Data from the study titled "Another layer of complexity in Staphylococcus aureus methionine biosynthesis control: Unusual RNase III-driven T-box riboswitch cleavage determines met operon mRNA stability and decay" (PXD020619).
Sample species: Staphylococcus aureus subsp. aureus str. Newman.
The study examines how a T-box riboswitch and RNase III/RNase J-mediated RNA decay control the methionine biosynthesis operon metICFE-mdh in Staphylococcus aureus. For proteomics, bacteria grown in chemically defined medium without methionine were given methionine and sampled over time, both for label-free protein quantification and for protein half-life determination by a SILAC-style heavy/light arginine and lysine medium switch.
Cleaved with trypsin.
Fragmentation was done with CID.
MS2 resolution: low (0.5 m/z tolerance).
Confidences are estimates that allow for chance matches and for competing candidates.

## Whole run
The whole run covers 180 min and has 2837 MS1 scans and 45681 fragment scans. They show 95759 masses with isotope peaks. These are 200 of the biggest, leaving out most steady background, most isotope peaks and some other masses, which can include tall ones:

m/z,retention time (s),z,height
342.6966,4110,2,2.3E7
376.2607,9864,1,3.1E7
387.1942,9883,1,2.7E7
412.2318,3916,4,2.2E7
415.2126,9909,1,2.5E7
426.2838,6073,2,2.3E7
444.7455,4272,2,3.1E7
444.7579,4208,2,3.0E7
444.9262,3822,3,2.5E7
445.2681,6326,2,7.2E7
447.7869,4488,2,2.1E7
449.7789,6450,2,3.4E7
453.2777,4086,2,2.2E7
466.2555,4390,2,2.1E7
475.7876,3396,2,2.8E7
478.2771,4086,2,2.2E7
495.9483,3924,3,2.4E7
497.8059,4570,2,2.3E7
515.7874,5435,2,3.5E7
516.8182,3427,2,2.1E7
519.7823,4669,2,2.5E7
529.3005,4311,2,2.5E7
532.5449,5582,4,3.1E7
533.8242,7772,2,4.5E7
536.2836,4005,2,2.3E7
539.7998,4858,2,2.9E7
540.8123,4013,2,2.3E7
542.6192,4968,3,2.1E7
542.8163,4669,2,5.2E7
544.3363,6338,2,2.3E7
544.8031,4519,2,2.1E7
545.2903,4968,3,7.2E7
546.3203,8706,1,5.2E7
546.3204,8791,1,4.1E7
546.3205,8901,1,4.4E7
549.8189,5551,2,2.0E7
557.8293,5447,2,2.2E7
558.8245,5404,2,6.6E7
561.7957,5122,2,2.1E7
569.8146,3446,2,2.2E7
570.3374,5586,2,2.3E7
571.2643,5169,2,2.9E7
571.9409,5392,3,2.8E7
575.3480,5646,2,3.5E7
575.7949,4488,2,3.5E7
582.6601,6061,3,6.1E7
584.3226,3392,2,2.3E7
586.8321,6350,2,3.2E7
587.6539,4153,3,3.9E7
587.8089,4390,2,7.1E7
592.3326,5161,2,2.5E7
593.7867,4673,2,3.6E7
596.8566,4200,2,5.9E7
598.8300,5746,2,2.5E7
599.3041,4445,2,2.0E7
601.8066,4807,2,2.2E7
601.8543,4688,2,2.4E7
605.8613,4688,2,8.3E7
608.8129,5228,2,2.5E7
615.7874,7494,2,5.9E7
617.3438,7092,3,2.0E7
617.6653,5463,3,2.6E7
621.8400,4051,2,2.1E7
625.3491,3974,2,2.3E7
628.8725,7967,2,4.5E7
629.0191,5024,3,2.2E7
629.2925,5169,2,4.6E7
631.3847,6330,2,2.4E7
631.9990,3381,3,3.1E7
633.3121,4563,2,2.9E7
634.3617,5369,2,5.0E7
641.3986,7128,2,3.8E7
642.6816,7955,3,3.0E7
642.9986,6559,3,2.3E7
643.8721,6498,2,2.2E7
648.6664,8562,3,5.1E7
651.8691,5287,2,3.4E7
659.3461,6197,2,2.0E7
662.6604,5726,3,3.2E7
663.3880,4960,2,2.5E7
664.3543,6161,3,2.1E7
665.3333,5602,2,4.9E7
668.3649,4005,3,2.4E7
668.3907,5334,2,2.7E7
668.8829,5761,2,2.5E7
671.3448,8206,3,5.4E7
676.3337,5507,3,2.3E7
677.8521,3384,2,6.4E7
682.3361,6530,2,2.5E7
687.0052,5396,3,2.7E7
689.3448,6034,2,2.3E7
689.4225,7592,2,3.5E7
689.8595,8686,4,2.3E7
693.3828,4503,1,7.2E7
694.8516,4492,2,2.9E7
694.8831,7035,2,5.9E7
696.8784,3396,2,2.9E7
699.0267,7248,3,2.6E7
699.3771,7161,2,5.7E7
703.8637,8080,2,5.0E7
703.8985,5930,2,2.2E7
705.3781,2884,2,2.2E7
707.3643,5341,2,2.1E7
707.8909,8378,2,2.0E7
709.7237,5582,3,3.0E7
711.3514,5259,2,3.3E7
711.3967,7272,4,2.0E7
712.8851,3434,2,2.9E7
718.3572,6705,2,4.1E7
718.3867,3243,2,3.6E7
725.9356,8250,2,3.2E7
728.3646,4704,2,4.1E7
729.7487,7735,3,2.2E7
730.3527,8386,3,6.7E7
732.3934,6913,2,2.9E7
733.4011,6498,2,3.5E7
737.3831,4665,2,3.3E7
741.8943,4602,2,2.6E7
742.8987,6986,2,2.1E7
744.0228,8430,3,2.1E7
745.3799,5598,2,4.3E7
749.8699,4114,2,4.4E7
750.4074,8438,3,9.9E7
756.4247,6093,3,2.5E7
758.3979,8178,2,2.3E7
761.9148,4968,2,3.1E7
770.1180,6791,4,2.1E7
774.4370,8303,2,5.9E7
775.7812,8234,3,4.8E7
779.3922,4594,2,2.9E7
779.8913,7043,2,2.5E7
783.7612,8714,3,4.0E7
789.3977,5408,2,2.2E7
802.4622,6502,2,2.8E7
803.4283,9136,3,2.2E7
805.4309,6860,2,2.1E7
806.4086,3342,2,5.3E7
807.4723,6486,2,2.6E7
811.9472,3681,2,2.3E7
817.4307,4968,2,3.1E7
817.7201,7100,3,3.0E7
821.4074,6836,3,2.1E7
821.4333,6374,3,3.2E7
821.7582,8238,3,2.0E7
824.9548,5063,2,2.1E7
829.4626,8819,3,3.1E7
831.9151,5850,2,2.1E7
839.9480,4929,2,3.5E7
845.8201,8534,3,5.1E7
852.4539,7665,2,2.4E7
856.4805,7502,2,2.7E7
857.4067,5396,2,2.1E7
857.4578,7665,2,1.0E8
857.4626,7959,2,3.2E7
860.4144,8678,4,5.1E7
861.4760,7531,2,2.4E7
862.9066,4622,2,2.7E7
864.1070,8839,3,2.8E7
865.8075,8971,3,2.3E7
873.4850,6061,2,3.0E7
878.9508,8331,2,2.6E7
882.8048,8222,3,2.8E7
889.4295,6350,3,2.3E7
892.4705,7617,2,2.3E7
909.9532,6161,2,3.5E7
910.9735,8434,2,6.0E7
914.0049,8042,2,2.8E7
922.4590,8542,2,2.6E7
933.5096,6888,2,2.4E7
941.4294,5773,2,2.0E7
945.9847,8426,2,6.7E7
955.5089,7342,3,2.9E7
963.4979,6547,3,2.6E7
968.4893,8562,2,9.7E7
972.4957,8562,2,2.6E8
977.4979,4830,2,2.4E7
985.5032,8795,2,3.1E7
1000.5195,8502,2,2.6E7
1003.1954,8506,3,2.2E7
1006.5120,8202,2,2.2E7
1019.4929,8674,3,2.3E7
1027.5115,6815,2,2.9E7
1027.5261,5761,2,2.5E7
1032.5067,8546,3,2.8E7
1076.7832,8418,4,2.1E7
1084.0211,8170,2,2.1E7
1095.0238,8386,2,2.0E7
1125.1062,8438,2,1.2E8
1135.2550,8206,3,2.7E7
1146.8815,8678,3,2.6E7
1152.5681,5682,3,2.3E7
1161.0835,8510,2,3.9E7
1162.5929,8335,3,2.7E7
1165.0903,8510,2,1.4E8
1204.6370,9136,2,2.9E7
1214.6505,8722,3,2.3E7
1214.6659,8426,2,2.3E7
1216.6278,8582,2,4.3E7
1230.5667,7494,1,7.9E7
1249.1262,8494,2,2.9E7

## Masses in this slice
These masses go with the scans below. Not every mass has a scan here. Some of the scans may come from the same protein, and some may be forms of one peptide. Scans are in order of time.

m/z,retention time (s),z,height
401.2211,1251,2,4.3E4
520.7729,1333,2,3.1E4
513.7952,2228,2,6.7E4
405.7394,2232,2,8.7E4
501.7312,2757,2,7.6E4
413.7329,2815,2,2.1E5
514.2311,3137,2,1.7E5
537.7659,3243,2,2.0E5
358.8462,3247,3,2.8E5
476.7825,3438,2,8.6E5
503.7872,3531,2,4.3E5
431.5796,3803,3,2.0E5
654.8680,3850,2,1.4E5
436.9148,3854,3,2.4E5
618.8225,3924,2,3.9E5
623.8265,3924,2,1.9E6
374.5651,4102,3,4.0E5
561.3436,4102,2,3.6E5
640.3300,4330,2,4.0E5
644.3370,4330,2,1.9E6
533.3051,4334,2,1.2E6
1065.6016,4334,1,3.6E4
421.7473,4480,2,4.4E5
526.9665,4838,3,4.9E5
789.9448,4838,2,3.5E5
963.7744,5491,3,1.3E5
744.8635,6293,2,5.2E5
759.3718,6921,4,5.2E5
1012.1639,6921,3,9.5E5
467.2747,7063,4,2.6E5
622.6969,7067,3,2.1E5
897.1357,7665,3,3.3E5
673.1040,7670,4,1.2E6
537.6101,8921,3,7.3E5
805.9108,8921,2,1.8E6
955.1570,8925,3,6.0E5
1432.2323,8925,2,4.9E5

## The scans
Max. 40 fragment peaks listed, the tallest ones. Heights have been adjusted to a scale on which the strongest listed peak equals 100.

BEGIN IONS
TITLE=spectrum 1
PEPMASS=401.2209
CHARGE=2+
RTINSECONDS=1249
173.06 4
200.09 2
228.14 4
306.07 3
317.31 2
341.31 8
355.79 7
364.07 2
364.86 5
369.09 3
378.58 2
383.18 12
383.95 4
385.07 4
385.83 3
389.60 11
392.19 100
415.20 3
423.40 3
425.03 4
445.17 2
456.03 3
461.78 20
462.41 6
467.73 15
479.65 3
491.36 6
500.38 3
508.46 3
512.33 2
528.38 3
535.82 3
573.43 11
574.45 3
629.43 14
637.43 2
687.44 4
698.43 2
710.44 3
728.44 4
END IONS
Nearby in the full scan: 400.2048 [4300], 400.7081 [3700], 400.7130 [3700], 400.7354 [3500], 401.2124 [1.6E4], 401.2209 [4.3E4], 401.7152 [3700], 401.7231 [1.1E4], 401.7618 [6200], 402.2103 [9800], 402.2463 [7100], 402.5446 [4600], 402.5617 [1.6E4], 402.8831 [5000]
Top candidate: TATITER(+10.01)
Confidence: 0.90
Peak labels: 173.06 [b2+], 392.19 [precursor-H2O++], 415.20 [y3+], 528.38 [y4+], 629.43 [y5+]

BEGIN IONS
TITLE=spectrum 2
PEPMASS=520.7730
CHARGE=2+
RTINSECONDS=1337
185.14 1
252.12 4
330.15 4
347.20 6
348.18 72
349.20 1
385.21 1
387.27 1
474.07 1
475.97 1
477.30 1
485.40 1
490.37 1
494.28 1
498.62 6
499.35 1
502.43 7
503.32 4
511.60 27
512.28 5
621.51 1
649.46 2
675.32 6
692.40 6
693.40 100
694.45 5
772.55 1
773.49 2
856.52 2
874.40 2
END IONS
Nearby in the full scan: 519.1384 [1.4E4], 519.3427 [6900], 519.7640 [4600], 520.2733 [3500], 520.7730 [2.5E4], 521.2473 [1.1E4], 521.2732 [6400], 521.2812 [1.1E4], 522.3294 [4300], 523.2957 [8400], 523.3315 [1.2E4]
Top candidate: R(+10.01)TPVNDYR(+10.01)
Confidence: 0.98
Peak labels: 185.14 [y1+], 347.20 [b3-H2O+], 348.18 [y2+], 511.60 [precursor-H2O++], 675.32 [b6-H2O+], 693.40 [b6+], 694.45 [b6+ isotope], 773.49 [y6+]

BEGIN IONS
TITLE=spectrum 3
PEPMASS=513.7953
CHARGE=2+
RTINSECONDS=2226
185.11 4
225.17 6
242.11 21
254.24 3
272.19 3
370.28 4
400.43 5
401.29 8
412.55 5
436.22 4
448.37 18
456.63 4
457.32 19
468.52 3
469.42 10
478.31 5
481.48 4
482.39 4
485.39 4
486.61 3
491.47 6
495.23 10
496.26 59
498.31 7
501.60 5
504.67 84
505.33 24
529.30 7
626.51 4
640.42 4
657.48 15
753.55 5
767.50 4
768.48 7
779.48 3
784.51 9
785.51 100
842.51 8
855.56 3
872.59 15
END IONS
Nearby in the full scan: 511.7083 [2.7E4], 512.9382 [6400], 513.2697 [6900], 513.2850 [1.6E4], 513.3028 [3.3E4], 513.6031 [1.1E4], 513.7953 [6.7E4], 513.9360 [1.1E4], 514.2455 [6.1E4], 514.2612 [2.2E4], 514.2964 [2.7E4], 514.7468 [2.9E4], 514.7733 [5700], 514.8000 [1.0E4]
Top candidate: IQQQQFVK(+8.01)
Confidence: 0.99
Peak labels: 225.17 [b2-NH3+], 242.11 [b2+], 254.24 [y2+], 370.28 [b3+], 401.29 [y3+], 457.32 [y7++], 498.31 [b4+], 504.67 [precursor-H2O++], 529.30 [y4+], 626.51 [b5+], 640.42 [y5-NH3+], 657.48 [y5+], 767.50 [y6-H2O+], 768.48 [y6-NH3+], 785.51 [y6+], 855.56 [b7-NH3+], 872.59 [b7+]

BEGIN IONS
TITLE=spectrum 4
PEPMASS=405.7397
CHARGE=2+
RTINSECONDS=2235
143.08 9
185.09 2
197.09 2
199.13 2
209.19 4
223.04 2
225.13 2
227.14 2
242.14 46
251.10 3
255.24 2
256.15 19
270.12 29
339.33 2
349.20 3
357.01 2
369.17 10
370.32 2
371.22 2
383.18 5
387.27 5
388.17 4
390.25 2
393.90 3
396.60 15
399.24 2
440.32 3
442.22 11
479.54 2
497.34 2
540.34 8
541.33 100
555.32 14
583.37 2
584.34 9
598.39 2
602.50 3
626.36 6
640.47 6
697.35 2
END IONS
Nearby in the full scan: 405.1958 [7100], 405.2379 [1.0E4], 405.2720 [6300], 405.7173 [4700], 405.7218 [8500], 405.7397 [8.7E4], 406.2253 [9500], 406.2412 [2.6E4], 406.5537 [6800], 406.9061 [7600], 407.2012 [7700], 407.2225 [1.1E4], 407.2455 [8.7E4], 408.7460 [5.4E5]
Top candidate: IAADALAR(+10.01)
Confidence: 0.99
Peak labels: 256.15 [y2+ or b3+], 349.20 [y7++], 369.17 [y3+], 370.32 [y3+ isotope], 371.22 [b4+], 396.60 [precursor-H2O++], 440.32 [y4+], 442.22 [b5+], 555.32 [y5+ or b6+]

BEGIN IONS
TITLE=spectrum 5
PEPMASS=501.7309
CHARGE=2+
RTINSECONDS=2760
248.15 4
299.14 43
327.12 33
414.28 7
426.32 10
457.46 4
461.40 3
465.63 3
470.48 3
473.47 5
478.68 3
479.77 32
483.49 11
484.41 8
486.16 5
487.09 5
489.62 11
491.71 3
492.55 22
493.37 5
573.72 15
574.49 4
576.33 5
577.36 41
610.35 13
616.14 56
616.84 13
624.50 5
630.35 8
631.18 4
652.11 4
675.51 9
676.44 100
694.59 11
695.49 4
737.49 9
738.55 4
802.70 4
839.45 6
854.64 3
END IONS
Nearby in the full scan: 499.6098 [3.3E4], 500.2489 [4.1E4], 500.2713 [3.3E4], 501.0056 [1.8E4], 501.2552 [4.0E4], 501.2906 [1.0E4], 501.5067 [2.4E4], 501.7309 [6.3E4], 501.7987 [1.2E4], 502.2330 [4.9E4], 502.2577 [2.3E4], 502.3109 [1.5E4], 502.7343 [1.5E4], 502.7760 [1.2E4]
Top candidate: YYVYNDR(+10.01)
Confidence: 0.95
Peak labels: 299.14 [a2+], 327.12 [b2+], 414.28 [y3+], 426.32 [b3+], 577.36 [y4+], 676.44 [y5+], 839.45 [y6+]

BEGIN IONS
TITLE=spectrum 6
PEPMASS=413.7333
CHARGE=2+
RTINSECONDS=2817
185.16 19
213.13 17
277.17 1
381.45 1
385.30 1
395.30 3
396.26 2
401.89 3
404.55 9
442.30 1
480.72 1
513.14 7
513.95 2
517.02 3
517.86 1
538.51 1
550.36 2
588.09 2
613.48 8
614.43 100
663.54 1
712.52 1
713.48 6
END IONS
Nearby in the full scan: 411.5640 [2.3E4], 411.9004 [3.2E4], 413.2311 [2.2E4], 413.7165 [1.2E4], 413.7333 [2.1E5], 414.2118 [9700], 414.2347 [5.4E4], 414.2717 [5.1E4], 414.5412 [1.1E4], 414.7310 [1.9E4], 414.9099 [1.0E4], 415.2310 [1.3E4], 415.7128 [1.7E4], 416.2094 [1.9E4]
Top candidate: IVGDVMGK(+8.01)
Confidence: 0.65
Peak labels: 185.16 [a2+], 213.13 [b2+], 385.30 [b4+], 404.55 [precursor-H2O++], 614.43 [y6+], 713.48 [y7+]

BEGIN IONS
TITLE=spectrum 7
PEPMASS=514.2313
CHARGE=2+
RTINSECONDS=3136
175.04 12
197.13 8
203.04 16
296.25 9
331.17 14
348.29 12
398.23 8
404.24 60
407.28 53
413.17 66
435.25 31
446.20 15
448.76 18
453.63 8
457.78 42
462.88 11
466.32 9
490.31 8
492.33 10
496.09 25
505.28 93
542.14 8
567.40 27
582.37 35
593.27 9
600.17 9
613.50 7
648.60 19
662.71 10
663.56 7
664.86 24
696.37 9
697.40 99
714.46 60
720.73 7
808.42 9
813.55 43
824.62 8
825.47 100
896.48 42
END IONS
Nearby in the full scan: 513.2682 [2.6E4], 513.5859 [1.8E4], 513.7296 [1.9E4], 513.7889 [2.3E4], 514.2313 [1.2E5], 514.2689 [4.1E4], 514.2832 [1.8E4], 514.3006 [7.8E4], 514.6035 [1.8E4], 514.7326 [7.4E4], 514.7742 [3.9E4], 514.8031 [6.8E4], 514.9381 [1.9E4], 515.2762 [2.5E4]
Top candidate: MAQDFSYR(+10.01)
Confidence: 0.99
Peak labels: 175.04 [a2+], 203.04 [b2+], 331.17 [b3+], 348.29 [y2+], 413.17 [y6++], 435.25 [y3+], 446.20 [b4+], 448.76 [y7++], 505.28 [precursor-H2O++], 582.37 [y4+], 593.27 [b5+], 697.40 [y5+], 808.42 [y6-NH3+], 825.47 [y6+], 896.48 [y7+]

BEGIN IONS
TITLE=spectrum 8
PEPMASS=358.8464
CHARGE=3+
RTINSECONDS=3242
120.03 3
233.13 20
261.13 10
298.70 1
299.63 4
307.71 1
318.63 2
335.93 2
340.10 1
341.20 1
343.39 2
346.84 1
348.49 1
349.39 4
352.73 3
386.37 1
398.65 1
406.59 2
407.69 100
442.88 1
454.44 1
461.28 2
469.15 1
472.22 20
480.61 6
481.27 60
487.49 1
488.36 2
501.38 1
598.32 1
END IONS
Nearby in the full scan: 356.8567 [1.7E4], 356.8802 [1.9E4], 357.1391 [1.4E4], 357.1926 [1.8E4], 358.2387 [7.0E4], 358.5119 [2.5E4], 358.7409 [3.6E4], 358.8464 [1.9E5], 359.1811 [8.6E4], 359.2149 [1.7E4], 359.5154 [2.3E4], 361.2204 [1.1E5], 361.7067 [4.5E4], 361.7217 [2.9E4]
Top candidate: LFSEHFER(+10.01)
Confidence: 0.99
Peak labels: 120.03 [Imm-F], 233.13 [a2+], 261.13 [b2+], 299.63 [y4++], 407.69 [y6++], 461.28 [y3+], 472.22 [y7-H2O++], 481.27 [y7++]

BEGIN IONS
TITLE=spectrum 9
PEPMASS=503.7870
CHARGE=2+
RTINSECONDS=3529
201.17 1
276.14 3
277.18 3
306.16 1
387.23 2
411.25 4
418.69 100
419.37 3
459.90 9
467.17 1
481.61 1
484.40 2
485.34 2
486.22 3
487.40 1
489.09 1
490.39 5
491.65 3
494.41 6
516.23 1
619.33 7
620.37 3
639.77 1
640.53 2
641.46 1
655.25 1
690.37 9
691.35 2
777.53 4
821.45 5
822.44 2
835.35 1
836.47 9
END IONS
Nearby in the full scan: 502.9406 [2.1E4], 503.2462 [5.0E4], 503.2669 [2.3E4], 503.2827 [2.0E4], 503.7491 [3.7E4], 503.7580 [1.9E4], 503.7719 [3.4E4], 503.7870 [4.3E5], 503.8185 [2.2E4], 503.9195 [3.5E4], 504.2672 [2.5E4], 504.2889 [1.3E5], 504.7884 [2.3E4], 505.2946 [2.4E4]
Top candidate: no reliable match

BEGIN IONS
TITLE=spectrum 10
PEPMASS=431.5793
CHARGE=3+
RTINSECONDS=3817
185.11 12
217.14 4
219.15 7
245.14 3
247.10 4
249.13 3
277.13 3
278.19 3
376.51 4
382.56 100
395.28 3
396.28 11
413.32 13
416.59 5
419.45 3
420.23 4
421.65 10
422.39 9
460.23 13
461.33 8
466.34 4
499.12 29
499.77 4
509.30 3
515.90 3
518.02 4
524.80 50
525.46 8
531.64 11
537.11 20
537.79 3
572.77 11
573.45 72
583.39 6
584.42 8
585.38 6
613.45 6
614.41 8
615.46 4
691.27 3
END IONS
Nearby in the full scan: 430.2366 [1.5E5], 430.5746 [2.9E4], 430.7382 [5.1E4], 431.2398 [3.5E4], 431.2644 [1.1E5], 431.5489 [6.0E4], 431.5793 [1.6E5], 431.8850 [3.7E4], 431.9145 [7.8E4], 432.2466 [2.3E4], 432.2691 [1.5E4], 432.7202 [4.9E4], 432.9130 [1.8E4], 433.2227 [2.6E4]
Top candidate: FPESTLR(+10.01)PLGR(+10.01)
Confidence: 0.99
Peak labels: 185.11 [y1+], 217.14 [a2+], 245.14 [b2+], 382.56 [y10+++], 421.65 [b7++], 460.23 [y8++], 524.80 [y9++], 573.45 [y10++]

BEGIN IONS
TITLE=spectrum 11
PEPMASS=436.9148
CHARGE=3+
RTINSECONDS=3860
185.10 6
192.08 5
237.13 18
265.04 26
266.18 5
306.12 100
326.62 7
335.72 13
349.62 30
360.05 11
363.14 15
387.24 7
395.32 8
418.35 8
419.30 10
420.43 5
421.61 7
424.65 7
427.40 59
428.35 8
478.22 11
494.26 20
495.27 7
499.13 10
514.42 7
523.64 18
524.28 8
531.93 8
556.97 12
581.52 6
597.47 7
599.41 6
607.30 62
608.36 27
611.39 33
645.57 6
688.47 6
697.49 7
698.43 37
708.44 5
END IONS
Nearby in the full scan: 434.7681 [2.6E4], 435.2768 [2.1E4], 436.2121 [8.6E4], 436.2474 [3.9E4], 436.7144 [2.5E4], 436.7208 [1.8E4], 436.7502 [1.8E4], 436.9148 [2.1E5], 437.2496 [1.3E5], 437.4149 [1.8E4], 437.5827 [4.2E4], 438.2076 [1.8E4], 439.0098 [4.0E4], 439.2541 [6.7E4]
Top candidate: LK(+8.01)GYEVPELSR(+10.01)
Confidence: 0.95
Peak labels: 185.10 [y1+], 306.12 [y5++], 349.62 [b6++], 514.42 [y4+], 599.41 [b5+], 611.39 [y5+], 698.43 [b6+]

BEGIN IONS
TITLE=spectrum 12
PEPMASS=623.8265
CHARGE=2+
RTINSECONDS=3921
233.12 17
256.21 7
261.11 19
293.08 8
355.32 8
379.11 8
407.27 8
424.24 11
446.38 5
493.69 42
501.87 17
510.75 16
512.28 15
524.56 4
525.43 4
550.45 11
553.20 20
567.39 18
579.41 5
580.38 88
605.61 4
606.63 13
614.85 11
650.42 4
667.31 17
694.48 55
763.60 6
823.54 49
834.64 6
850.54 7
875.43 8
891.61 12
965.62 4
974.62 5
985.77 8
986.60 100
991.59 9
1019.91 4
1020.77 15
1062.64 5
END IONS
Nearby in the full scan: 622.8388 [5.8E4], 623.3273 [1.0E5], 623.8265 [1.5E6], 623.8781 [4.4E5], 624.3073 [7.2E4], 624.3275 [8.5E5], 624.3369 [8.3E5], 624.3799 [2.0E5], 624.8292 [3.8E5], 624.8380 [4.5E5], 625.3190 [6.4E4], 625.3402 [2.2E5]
Top candidate: FLYENPQVAR(+10.01)
Confidence: 0.99
Peak labels: 233.12 [a2+], 256.21 [y2+], 261.11 [b2+], 355.32 [y3+], 407.27 [b3-NH3+], 424.24 [b3+], 493.69 [y8++], 525.43 [a4+], 550.45 [y9++], 553.20 [b4+], 580.38 [y5+], 614.85 [precursor-H2O++], 650.42 [b5-NH3+], 667.31 [b5+], 694.48 [y6+], 823.54 [y7+], 875.43 [b7-NH3+], 974.62 [b8-NH3+], 986.60 [y8+], 991.59 [b8+], 1062.64 [b9+]

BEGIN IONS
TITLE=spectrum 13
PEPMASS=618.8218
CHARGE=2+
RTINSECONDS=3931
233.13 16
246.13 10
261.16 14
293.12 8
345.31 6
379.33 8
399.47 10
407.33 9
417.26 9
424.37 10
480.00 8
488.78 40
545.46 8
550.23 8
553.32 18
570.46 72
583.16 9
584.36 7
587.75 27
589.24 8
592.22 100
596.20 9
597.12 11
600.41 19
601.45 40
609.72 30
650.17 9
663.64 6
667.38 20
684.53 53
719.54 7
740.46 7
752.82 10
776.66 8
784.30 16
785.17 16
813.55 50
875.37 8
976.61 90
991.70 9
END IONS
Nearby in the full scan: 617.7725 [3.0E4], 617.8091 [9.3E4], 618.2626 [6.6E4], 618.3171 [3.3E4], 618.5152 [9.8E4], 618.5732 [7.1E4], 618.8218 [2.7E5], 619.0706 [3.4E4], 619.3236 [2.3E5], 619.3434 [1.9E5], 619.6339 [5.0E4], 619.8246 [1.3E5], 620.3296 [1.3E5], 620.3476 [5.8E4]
Compared with scan 12, this peptide measures about 10.01 Da lighter. Recurring here: scan 12's b2+, b3+, b4+, b5+ and b8+. Shifted by that mass: that scan's y2+ to 246.13, y3+ to 345.31, y5+ to 570.46, y6+ to 684.53, y7+ to 813.55.
Top candidate: FLYENPQVAR
Confidence: 0.99
Peak labels: 233.13 [a2+], 246.13 [y2+], 261.16 [b2+], 345.31 [y3+], 407.33 [y7++ or b3-NH3+], 424.37 [b3+], 480.00 [y8-H2O++], 488.78 [y8++], 545.46 [y9++], 553.32 [b4+], 570.46 [y5+], 667.38 [b5+], 684.53 [y6+], 813.55 [y7+], 875.37 [b7-NH3+], 976.61 [y8+], 991.70 [b8+]

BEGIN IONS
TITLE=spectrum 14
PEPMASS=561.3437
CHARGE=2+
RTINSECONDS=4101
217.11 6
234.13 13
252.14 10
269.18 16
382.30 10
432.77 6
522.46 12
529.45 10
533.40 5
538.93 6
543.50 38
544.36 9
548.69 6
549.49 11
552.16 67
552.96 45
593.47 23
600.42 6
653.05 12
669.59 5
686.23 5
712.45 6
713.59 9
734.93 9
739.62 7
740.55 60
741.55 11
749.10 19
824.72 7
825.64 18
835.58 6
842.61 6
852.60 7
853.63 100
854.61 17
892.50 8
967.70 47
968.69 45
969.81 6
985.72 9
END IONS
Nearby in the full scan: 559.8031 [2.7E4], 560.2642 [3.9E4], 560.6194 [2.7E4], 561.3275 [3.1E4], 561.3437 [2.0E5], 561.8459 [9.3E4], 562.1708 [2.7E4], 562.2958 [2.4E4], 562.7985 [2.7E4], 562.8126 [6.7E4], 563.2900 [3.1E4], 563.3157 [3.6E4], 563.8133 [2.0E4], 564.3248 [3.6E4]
Top candidate: IR(+10.01)ELAFLNK(+8.01)
Confidence: 0.99
Peak labels: 269.18 [y2+], 382.30 [y3+], 522.46 [b4+], 529.45 [y4+], 552.16 [precursor-H2O++], 593.47 [b5+], 600.42 [y5+], 712.45 [a6+], 713.59 [y6+], 740.55 [b6+], 741.55 [b6+ isotope], 824.72 [y7-H2O+], 825.64 [a7+ or y7-NH3+], 835.58 [b7-H2O+], 842.61 [y7+], 853.63 [b7+], 854.61 [b7+ isotope], 967.70 [b8+]

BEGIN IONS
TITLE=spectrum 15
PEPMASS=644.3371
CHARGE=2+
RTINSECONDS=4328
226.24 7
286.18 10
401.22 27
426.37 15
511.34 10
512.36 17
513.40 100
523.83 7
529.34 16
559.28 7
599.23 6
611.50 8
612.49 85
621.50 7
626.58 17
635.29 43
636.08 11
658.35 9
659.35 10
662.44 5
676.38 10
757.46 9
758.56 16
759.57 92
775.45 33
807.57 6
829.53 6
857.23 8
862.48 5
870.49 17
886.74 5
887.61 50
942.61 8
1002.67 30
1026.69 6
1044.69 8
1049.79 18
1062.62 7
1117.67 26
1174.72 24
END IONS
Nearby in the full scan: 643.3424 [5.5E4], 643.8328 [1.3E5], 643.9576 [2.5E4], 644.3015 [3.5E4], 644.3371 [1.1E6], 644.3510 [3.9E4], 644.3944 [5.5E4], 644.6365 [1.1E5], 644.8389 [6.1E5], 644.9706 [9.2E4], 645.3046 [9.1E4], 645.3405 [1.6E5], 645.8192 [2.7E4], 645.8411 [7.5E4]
Top candidate: LGDDQFVSTVAK(+8.01)
Confidence: 0.99
Peak labels: 226.24 [y2+], 286.18 [b3+], 401.22 [b4+], 426.37 [y4+], 511.34 [b5-H2O+], 512.36 [b5-NH3+], 513.40 [y5+], 529.34 [b5+], 559.28 [y10++], 612.49 [y6+], 635.29 [precursor-H2O++], 658.35 [b6-H2O+], 659.35 [b6-NH3+], 676.38 [b6+], 757.46 [b7-H2O+], 759.57 [y7+], 775.45 [b7+], 862.48 [b8+], 870.49 [y8-NH3+], 887.61 [y8+], 1002.67 [y9+], 1044.69 [b10-H2O+], 1062.62 [b10+], 1117.67 [y10+], 1174.72 [y11+]

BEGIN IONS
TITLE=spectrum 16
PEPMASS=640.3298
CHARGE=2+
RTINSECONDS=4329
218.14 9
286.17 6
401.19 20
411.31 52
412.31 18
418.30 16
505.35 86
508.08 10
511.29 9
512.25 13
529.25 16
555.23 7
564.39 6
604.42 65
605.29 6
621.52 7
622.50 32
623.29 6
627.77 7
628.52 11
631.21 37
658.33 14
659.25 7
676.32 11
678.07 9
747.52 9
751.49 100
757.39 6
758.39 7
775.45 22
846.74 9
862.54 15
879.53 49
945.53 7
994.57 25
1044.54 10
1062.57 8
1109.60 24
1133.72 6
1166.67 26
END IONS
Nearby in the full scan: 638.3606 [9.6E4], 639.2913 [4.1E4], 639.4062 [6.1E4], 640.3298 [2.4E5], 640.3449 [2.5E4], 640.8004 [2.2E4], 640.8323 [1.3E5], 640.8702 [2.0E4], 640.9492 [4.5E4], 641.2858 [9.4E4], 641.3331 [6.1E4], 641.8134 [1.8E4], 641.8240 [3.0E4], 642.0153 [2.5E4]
Relative to scan 15, this peptide measures about 8.01 Da lighter. The peaks in common include that scan's b3+, b4+, b5+, b6+, b7+ and b10+. Shifted by that mass: scan 15's y2+ to 218.14, y4+ to 418.30, y5+ to 505.35, y6+ to 604.42, y7+ to 751.49.
Top candidate: LGDDQFVSTVAK
Confidence: 0.99
Peak labels: 218.14 [y2+], 286.17 [b3+], 401.19 [b4+], 418.30 [y4+], 505.35 [y5+], 511.29 [b5-H2O+], 512.25 [b5-NH3+], 529.25 [b5+], 555.23 [y10++], 604.42 [y6+], 605.29 [y6+ isotope], 631.21 [precursor-H2O++], 658.33 [b6-H2O+], 676.32 [b6+], 751.49 [y7+], 757.39 [b7-H2O+], 758.39 [b7-NH3+], 775.45 [b7+], 862.54 [b8+ or y8-NH3+], 879.53 [y8+], 945.53 [b9-H2O+], 994.57 [y9+], 1044.54 [b10-H2O+], 1062.57 [b10+], 1109.60 [y10+], 1133.72 [b11+], 1166.67 [y11+]

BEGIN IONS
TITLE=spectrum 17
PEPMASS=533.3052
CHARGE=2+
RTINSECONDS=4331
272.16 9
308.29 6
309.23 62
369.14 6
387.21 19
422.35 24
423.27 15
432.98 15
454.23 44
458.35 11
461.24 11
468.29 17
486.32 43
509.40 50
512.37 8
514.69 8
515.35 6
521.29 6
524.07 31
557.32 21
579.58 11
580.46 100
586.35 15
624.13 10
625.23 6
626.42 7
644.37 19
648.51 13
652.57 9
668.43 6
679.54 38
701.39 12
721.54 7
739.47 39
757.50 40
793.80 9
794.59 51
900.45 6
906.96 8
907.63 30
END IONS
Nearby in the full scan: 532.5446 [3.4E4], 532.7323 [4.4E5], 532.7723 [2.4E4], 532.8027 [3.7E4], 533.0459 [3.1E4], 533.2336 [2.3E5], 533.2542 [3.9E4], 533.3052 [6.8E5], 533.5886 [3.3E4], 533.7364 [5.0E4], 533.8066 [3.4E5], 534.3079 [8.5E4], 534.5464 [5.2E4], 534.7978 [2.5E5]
Top candidate: SALDVASLPGK(+8.01)
Confidence: 0.99
Peak labels: 272.16 [b3+], 309.23 [y3+], 369.14 [b4-H2O+], 387.21 [b4+], 422.35 [y4+], 454.23 [y9++], 458.35 [a5+], 468.29 [b5-H2O+], 486.32 [b5+], 509.40 [y5+], 524.07 [precursor-H2O++], 557.32 [b6+], 580.46 [y6+], 626.42 [b7-H2O+], 644.37 [b7+], 679.54 [y7+], 739.47 [b8-H2O+], 757.50 [b8+], 794.59 [y8+], 907.63 [y9+]

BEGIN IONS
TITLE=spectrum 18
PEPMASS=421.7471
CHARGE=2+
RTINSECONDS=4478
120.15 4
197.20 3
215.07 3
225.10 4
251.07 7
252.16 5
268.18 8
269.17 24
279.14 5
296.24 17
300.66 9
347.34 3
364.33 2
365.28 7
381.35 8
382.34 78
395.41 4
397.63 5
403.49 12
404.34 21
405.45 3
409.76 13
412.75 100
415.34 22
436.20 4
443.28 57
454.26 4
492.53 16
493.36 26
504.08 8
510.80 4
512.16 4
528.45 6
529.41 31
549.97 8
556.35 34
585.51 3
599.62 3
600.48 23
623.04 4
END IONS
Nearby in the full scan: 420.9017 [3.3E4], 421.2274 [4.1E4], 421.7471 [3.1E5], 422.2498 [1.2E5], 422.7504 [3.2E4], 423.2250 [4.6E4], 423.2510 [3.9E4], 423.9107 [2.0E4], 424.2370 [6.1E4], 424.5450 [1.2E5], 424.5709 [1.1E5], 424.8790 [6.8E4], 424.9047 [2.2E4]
Against scan 14, this peptide measures about 279.19 Da lighter. Shared peaks include that scan's y2+, y3+, y4+ and y5+.
Top candidate: ELAFLNK(+8.01)
Confidence: 0.99
Peak labels: 120.15 [Imm-F], 215.07 [a2+], 225.10 [b2-H2O+], 269.17 [y2+], 296.24 [b3-H2O+], 300.66 [y5++], 364.33 [y3-H2O+], 365.28 [y3-NH3+], 382.34 [y3+], 412.75 [precursor-H2O++], 443.28 [b4-H2O+], 529.41 [y4+], 556.35 [b5-H2O+], 600.48 [y5+]

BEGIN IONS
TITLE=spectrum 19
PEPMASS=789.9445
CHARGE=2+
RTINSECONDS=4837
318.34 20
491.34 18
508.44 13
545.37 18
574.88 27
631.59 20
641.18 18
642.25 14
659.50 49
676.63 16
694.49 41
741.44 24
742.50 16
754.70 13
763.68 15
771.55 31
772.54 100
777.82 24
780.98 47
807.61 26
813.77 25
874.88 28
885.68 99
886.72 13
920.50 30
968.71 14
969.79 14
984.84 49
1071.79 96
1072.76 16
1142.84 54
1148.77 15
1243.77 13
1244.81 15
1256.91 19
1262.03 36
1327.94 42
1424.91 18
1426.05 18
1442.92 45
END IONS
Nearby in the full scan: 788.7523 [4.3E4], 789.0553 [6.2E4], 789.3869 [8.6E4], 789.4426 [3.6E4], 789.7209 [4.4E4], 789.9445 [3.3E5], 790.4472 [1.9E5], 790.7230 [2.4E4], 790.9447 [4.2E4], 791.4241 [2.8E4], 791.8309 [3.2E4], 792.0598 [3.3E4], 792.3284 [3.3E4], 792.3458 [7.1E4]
Top candidate: K(+8.01)DANASVILNNLYK(+8.01)
Confidence: 0.99
Peak labels: 318.34 [y2+], 491.34 [b5-NH3+], 508.44 [b5+], 545.37 [y4+], 631.59 [b12++], 659.50 [y5+], 694.49 [b7+], 772.54 [y6+], 780.98 [precursor-H2O++], 807.61 [b8+], 885.68 [y7+], 886.72 [y7+ isotope], 984.84 [y8+], 1071.79 [y9+], 1072.76 [y9+ isotope], 1142.84 [y10+], 1148.77 [b11+], 1243.77 [b12-H2O+], 1244.81 [b12-NH3+], 1256.91 [y11+], 1262.03 [b12+], 1327.94 [y12+], 1424.91 [b13+], 1426.05 [b13+ isotope], 1442.92 [y13+]

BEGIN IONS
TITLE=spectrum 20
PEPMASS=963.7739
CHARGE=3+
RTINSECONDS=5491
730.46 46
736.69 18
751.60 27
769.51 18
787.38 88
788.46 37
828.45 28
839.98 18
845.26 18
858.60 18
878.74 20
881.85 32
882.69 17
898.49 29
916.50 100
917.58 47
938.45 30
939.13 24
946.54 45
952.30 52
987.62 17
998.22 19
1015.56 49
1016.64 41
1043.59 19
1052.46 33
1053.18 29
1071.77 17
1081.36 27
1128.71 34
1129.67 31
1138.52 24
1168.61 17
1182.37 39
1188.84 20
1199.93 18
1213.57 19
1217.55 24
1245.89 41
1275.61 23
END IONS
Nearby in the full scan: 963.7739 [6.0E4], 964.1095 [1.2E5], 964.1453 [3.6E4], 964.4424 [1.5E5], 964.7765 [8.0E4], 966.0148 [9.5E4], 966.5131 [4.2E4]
Top candidate: LADC(+57.02)SSK(+8.01)SPEEC(+57.02)EIFLVEGDSAGGSTK(+8.01)
Confidence: 0.90
Peak labels: 730.46 [y8+], 751.60 [b13++], 787.38 [y9+], 788.46 [y9+ isotope], 881.85 [b15++], 898.49 [y10-H2O+], 916.50 [y10+], 917.58 [y10+ isotope], 987.62 [b17++], 1015.56 [y11+], 1016.64 [y11+ isotope], 1052.46 [b18++], 1071.77 [b19-H2O++], 1128.71 [y12+ or y21++], 1245.89 [b23++], 1275.61 [y13+]

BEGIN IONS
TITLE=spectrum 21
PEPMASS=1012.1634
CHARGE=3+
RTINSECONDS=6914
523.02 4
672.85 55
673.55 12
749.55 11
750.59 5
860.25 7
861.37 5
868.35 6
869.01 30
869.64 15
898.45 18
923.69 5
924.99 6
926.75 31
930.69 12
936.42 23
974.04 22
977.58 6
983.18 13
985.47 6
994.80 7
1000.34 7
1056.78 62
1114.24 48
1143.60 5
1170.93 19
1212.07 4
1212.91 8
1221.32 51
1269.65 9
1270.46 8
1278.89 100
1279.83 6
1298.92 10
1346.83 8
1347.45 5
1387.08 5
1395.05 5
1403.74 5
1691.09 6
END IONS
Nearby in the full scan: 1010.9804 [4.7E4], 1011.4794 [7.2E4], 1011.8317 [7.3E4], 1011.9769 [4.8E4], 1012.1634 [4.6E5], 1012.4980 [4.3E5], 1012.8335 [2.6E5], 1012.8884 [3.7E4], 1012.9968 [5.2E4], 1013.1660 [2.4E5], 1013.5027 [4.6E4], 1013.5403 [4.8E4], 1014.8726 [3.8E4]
Top candidate: DINK(+8.01)DTIDFIDNYDGNER(+10.01)EPSVLPAR(+10.01)
Confidence: 0.99
Peak labels: 523.02 [y9++], 672.85 [y12++], 749.55 [y7+], 750.59 [y7+ isotope], 869.01 [y15++], 898.45 [y23+++], 923.69 [b8+], 926.75 [y16++], 936.42 [y24+++], 974.04 [y25+++ or y17-H2O++], 983.18 [y17++], 1056.78 [y18++], 1114.24 [y19++], 1143.60 [b19++], 1170.93 [y20++], 1212.07 [y21-H2O++], 1221.32 [y21++], 1269.65 [y11-H2O+ or y22-H2O++], 1278.89 [y22++], 1298.92 [b11+], 1346.83 [y23++], 1403.74 [y24++]

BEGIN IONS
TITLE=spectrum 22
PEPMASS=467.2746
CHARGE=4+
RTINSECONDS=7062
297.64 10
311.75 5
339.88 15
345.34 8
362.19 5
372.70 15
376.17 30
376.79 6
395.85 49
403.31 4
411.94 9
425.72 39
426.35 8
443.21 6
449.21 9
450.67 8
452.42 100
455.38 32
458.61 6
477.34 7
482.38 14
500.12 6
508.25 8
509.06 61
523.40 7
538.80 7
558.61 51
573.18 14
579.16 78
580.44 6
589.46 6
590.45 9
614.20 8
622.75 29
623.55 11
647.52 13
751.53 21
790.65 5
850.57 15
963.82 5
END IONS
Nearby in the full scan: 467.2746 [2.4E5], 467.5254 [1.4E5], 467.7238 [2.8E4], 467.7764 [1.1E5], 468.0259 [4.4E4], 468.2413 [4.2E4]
Top candidate: MGR(+10.01)PAVEVILTVLHAGGK(+8.01)
Confidence: 0.99
Peak labels: 311.75 [b6++], 339.88 [y10+++], 345.34 [y7++], 372.70 [y11+++], 376.17 [b7++], 395.85 [y8++], 425.72 [b8++], 452.42 [b4+ or y9++], 477.34 [y5+], 482.38 [b9++], 500.12 [y10-H2O++], 509.06 [y10++], 523.40 [b5+], 538.80 [b10++], 558.61 [y11++], 579.16 [y17+++], 580.44 [b11-H2O++], 589.46 [b11++], 590.45 [y6+], 614.20 [y12-H2O++], 622.75 [y12++ or b6+], 751.53 [b7+], 790.65 [y8+], 850.57 [b8+], 963.82 [b9+]

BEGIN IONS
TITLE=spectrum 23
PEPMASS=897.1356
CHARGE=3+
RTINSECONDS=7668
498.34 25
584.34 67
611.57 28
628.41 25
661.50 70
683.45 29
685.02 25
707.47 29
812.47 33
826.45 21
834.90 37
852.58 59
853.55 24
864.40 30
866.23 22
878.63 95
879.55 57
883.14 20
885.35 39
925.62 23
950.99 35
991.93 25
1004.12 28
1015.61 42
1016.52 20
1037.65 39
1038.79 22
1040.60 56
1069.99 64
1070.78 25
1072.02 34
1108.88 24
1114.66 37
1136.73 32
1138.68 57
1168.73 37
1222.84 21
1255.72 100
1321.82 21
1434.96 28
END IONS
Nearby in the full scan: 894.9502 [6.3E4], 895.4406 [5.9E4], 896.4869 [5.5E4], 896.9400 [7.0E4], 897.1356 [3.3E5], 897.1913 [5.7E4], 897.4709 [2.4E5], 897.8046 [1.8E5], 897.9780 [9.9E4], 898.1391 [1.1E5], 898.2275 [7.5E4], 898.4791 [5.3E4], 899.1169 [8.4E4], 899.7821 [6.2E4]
Top candidate: VSGGLHGVGSSVVNALSQDLEVYVHR(+10.01)
Confidence: 0.99
Peak labels: 584.34 [y4+], 628.41 [y10++], 661.50 [b15++], 683.45 [y5+], 685.02 [y11++], 707.47 [b8+], 812.47 [y6+], 864.40 [y25+++], 883.14 [b19++], 925.62 [y7+], 991.93 [y18++], 1004.12 [b21++], 1037.65 [b12+], 1038.79 [b12+ isotope], 1040.60 [y8+], 1069.99 [y20++], 1136.73 [b13+], 1138.68 [y21++], 1168.73 [y9+], 1255.72 [y10+], 1321.82 [b15+], 1434.96 [b16+]

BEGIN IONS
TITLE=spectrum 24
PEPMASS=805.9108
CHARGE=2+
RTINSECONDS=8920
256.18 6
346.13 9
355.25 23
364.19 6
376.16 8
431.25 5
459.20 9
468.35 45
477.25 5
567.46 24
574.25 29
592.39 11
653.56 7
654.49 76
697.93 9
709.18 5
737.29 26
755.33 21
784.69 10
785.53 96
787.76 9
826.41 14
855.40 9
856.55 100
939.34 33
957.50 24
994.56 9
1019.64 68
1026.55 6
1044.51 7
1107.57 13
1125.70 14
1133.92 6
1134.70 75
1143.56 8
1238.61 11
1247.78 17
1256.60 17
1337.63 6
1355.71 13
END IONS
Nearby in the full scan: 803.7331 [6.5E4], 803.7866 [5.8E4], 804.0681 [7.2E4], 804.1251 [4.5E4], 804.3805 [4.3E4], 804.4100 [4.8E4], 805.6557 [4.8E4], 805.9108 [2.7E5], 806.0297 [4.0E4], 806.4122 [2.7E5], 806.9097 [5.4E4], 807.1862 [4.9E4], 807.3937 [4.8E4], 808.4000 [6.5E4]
Top candidate: ESFLDYAMSVIVAR(+10.01)
Confidence: 0.99
Peak labels: 256.18 [y2+], 346.13 [b3-H2O+], 355.25 [y3+], 364.19 [b3+], 459.20 [b4-H2O+], 468.35 [y4+], 477.25 [b4+], 567.46 [y5+], 574.25 [b5-H2O+], 592.39 [b5+], 654.49 [y6+], 697.93 [y12++], 737.29 [b6-H2O+], 755.33 [b6+], 785.53 [y7+], 826.41 [b7+], 856.55 [y8+], 957.50 [b8+], 1019.64 [y9+], 1026.55 [b9-H2O+], 1044.51 [b9+], 1125.70 [b10-H2O+], 1134.70 [y10+], 1143.56 [b10+], 1238.61 [b11-H2O+], 1247.78 [y11+], 1256.60 [b11+], 1337.63 [b12-H2O+], 1355.71 [b12+]

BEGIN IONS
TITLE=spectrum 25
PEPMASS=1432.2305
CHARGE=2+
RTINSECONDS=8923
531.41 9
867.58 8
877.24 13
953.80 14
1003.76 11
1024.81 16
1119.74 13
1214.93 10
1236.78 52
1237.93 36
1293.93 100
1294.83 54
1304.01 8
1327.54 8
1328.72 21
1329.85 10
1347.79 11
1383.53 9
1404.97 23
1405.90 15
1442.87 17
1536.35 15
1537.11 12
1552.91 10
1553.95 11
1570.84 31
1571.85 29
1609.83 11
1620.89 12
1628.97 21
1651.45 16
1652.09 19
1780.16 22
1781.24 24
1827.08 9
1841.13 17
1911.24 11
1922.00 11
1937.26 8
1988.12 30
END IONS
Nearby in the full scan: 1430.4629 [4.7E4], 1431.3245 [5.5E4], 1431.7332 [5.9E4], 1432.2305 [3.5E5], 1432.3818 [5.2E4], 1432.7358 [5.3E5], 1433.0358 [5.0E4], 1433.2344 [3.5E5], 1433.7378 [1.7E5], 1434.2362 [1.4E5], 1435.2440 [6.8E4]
Top candidate: NPDISIAELMEDIEGPDFPTAGLILGK(+8.01)
Confidence: 0.90
Peak labels: 953.80 [b9+], 1003.76 [y19-H2O++], 1024.81 [y10+], 1236.78 [y12+], 1237.93 [y12+ isotope], 1293.93 [y13+], 1294.83 [y13+ isotope], 1328.72 [b12+], 1329.85 [b12+ isotope], 1404.97 [y14-H2O+], 1405.90 [y14-H2O+ isotope], 1552.91 [b14-H2O+], 1553.95 [b14-NH3+], 1570.84 [b14+], 1571.85 [b14+ isotope], 1609.83 [b15-H2O+], 1780.16 [y17+], 1781.24 [y17+ isotope], 1911.24 [y18+]

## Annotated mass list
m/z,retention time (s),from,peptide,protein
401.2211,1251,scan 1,TATITER(+10.01),gyrA
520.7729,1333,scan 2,R(+10.01)TPVNDYR(+10.01),gyrA
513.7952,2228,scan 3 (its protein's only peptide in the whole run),IQQQQFVK(+8.01),Uncharacterized protein (A0A0H3K9U1) (rests on one peptide)
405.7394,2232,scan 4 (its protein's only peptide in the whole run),IAADALAR(+10.01),Uncharacterized protein (A0A6B0BGH2) (rests on one peptide)
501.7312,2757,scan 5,YYVYNDR(+10.01),gyrB
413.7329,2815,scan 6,IVGDVMGK(+8.01) (uncertain),"gyrA, if the peptide is right"
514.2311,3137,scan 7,MAQDFSYR(+10.01),gyrA
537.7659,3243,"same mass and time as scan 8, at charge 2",LFSEHFER(+10.01),gyrB
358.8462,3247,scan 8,LFSEHFER(+10.01),gyrB
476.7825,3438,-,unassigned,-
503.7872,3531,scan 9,unassigned,-
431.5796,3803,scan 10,FPESTLR(+10.01)PLGR(+10.01),gyrA
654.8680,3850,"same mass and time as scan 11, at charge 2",LK(+8.01)GYEVPELSR(+10.01),gyrA
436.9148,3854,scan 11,LK(+8.01)GYEVPELSR(+10.01),gyrA
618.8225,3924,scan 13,FLYENPQVAR,gyrB
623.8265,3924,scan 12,FLYENPQVAR(+10.01),gyrB
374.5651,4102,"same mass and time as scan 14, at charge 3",IR(+10.01)ELAFLNK(+8.01),gyrB
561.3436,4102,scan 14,IR(+10.01)ELAFLNK(+8.01),gyrB
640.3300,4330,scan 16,LGDDQFVSTVAK,gyrA
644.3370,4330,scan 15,LGDDQFVSTVAK(+8.01),gyrA
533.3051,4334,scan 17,SALDVASLPGK(+8.01),gyrB
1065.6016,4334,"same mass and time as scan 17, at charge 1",SALDVASLPGK(+8.01),gyrB
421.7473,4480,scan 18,ELAFLNK(+8.01),gyrB
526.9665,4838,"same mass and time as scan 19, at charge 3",K(+8.01)DANASVILNNLYK(+8.01),gyrA
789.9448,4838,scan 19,K(+8.01)DANASVILNNLYK(+8.01),gyrA
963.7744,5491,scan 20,LADC(+57.02)SSK(+8.01)SPEEC(+57.02)EIFLVEGDSAGGSTK(+8.01),gyrB
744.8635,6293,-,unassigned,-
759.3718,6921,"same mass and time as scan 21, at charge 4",DINK(+8.01)DTIDFIDNYDGNER(+10.01)EPSVLPAR(+10.01),gyrA
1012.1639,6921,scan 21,DINK(+8.01)DTIDFIDNYDGNER(+10.01)EPSVLPAR(+10.01),gyrA
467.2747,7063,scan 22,MGR(+10.01)PAVEVILTVLHAGGK(+8.01),gyrB
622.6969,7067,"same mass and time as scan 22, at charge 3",MGR(+10.01)PAVEVILTVLHAGGK(+8.01),gyrB
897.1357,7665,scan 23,VSGGLHGVGSSVVNALSQDLEVYVHR(+10.01),gyrB
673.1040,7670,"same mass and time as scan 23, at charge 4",VSGGLHGVGSSVVNALSQDLEVYVHR(+10.01),gyrB
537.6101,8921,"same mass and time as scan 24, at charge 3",ESFLDYAMSVIVAR(+10.01),gyrA
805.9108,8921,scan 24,ESFLDYAMSVIVAR(+10.01),gyrA
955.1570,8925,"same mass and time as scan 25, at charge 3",NPDISIAELMEDIEGPDFPTAGLILGK(+8.01),gyrA
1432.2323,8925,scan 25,NPDISIAELMEDIEGPDFPTAGLILGK(+8.01),gyrA

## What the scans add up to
- Scans 1, 2, 7, 10, 11, 15, 16, 19, 21, 24 and 25: 10 peptides of DNA gyrase subunit A (gyrA, P20831). These scans cover residues 20-33, 93-100, 138-163, 201-227, 310-323, 570-580, 675-685, 726-733, 744-750 and 798-809 of its 889 residues. Scan 6 may belong here too.
- Scans 5, 8, 12, 13, 14, 17, 18, 20, 22 and 23: 9 peptides of DNA gyrase subunit B (gyrB, P0A0K8). These scans cover residues 94-111, 119-144, 199-207, 363-380, 407-444 and 554-560 of its 644 residues.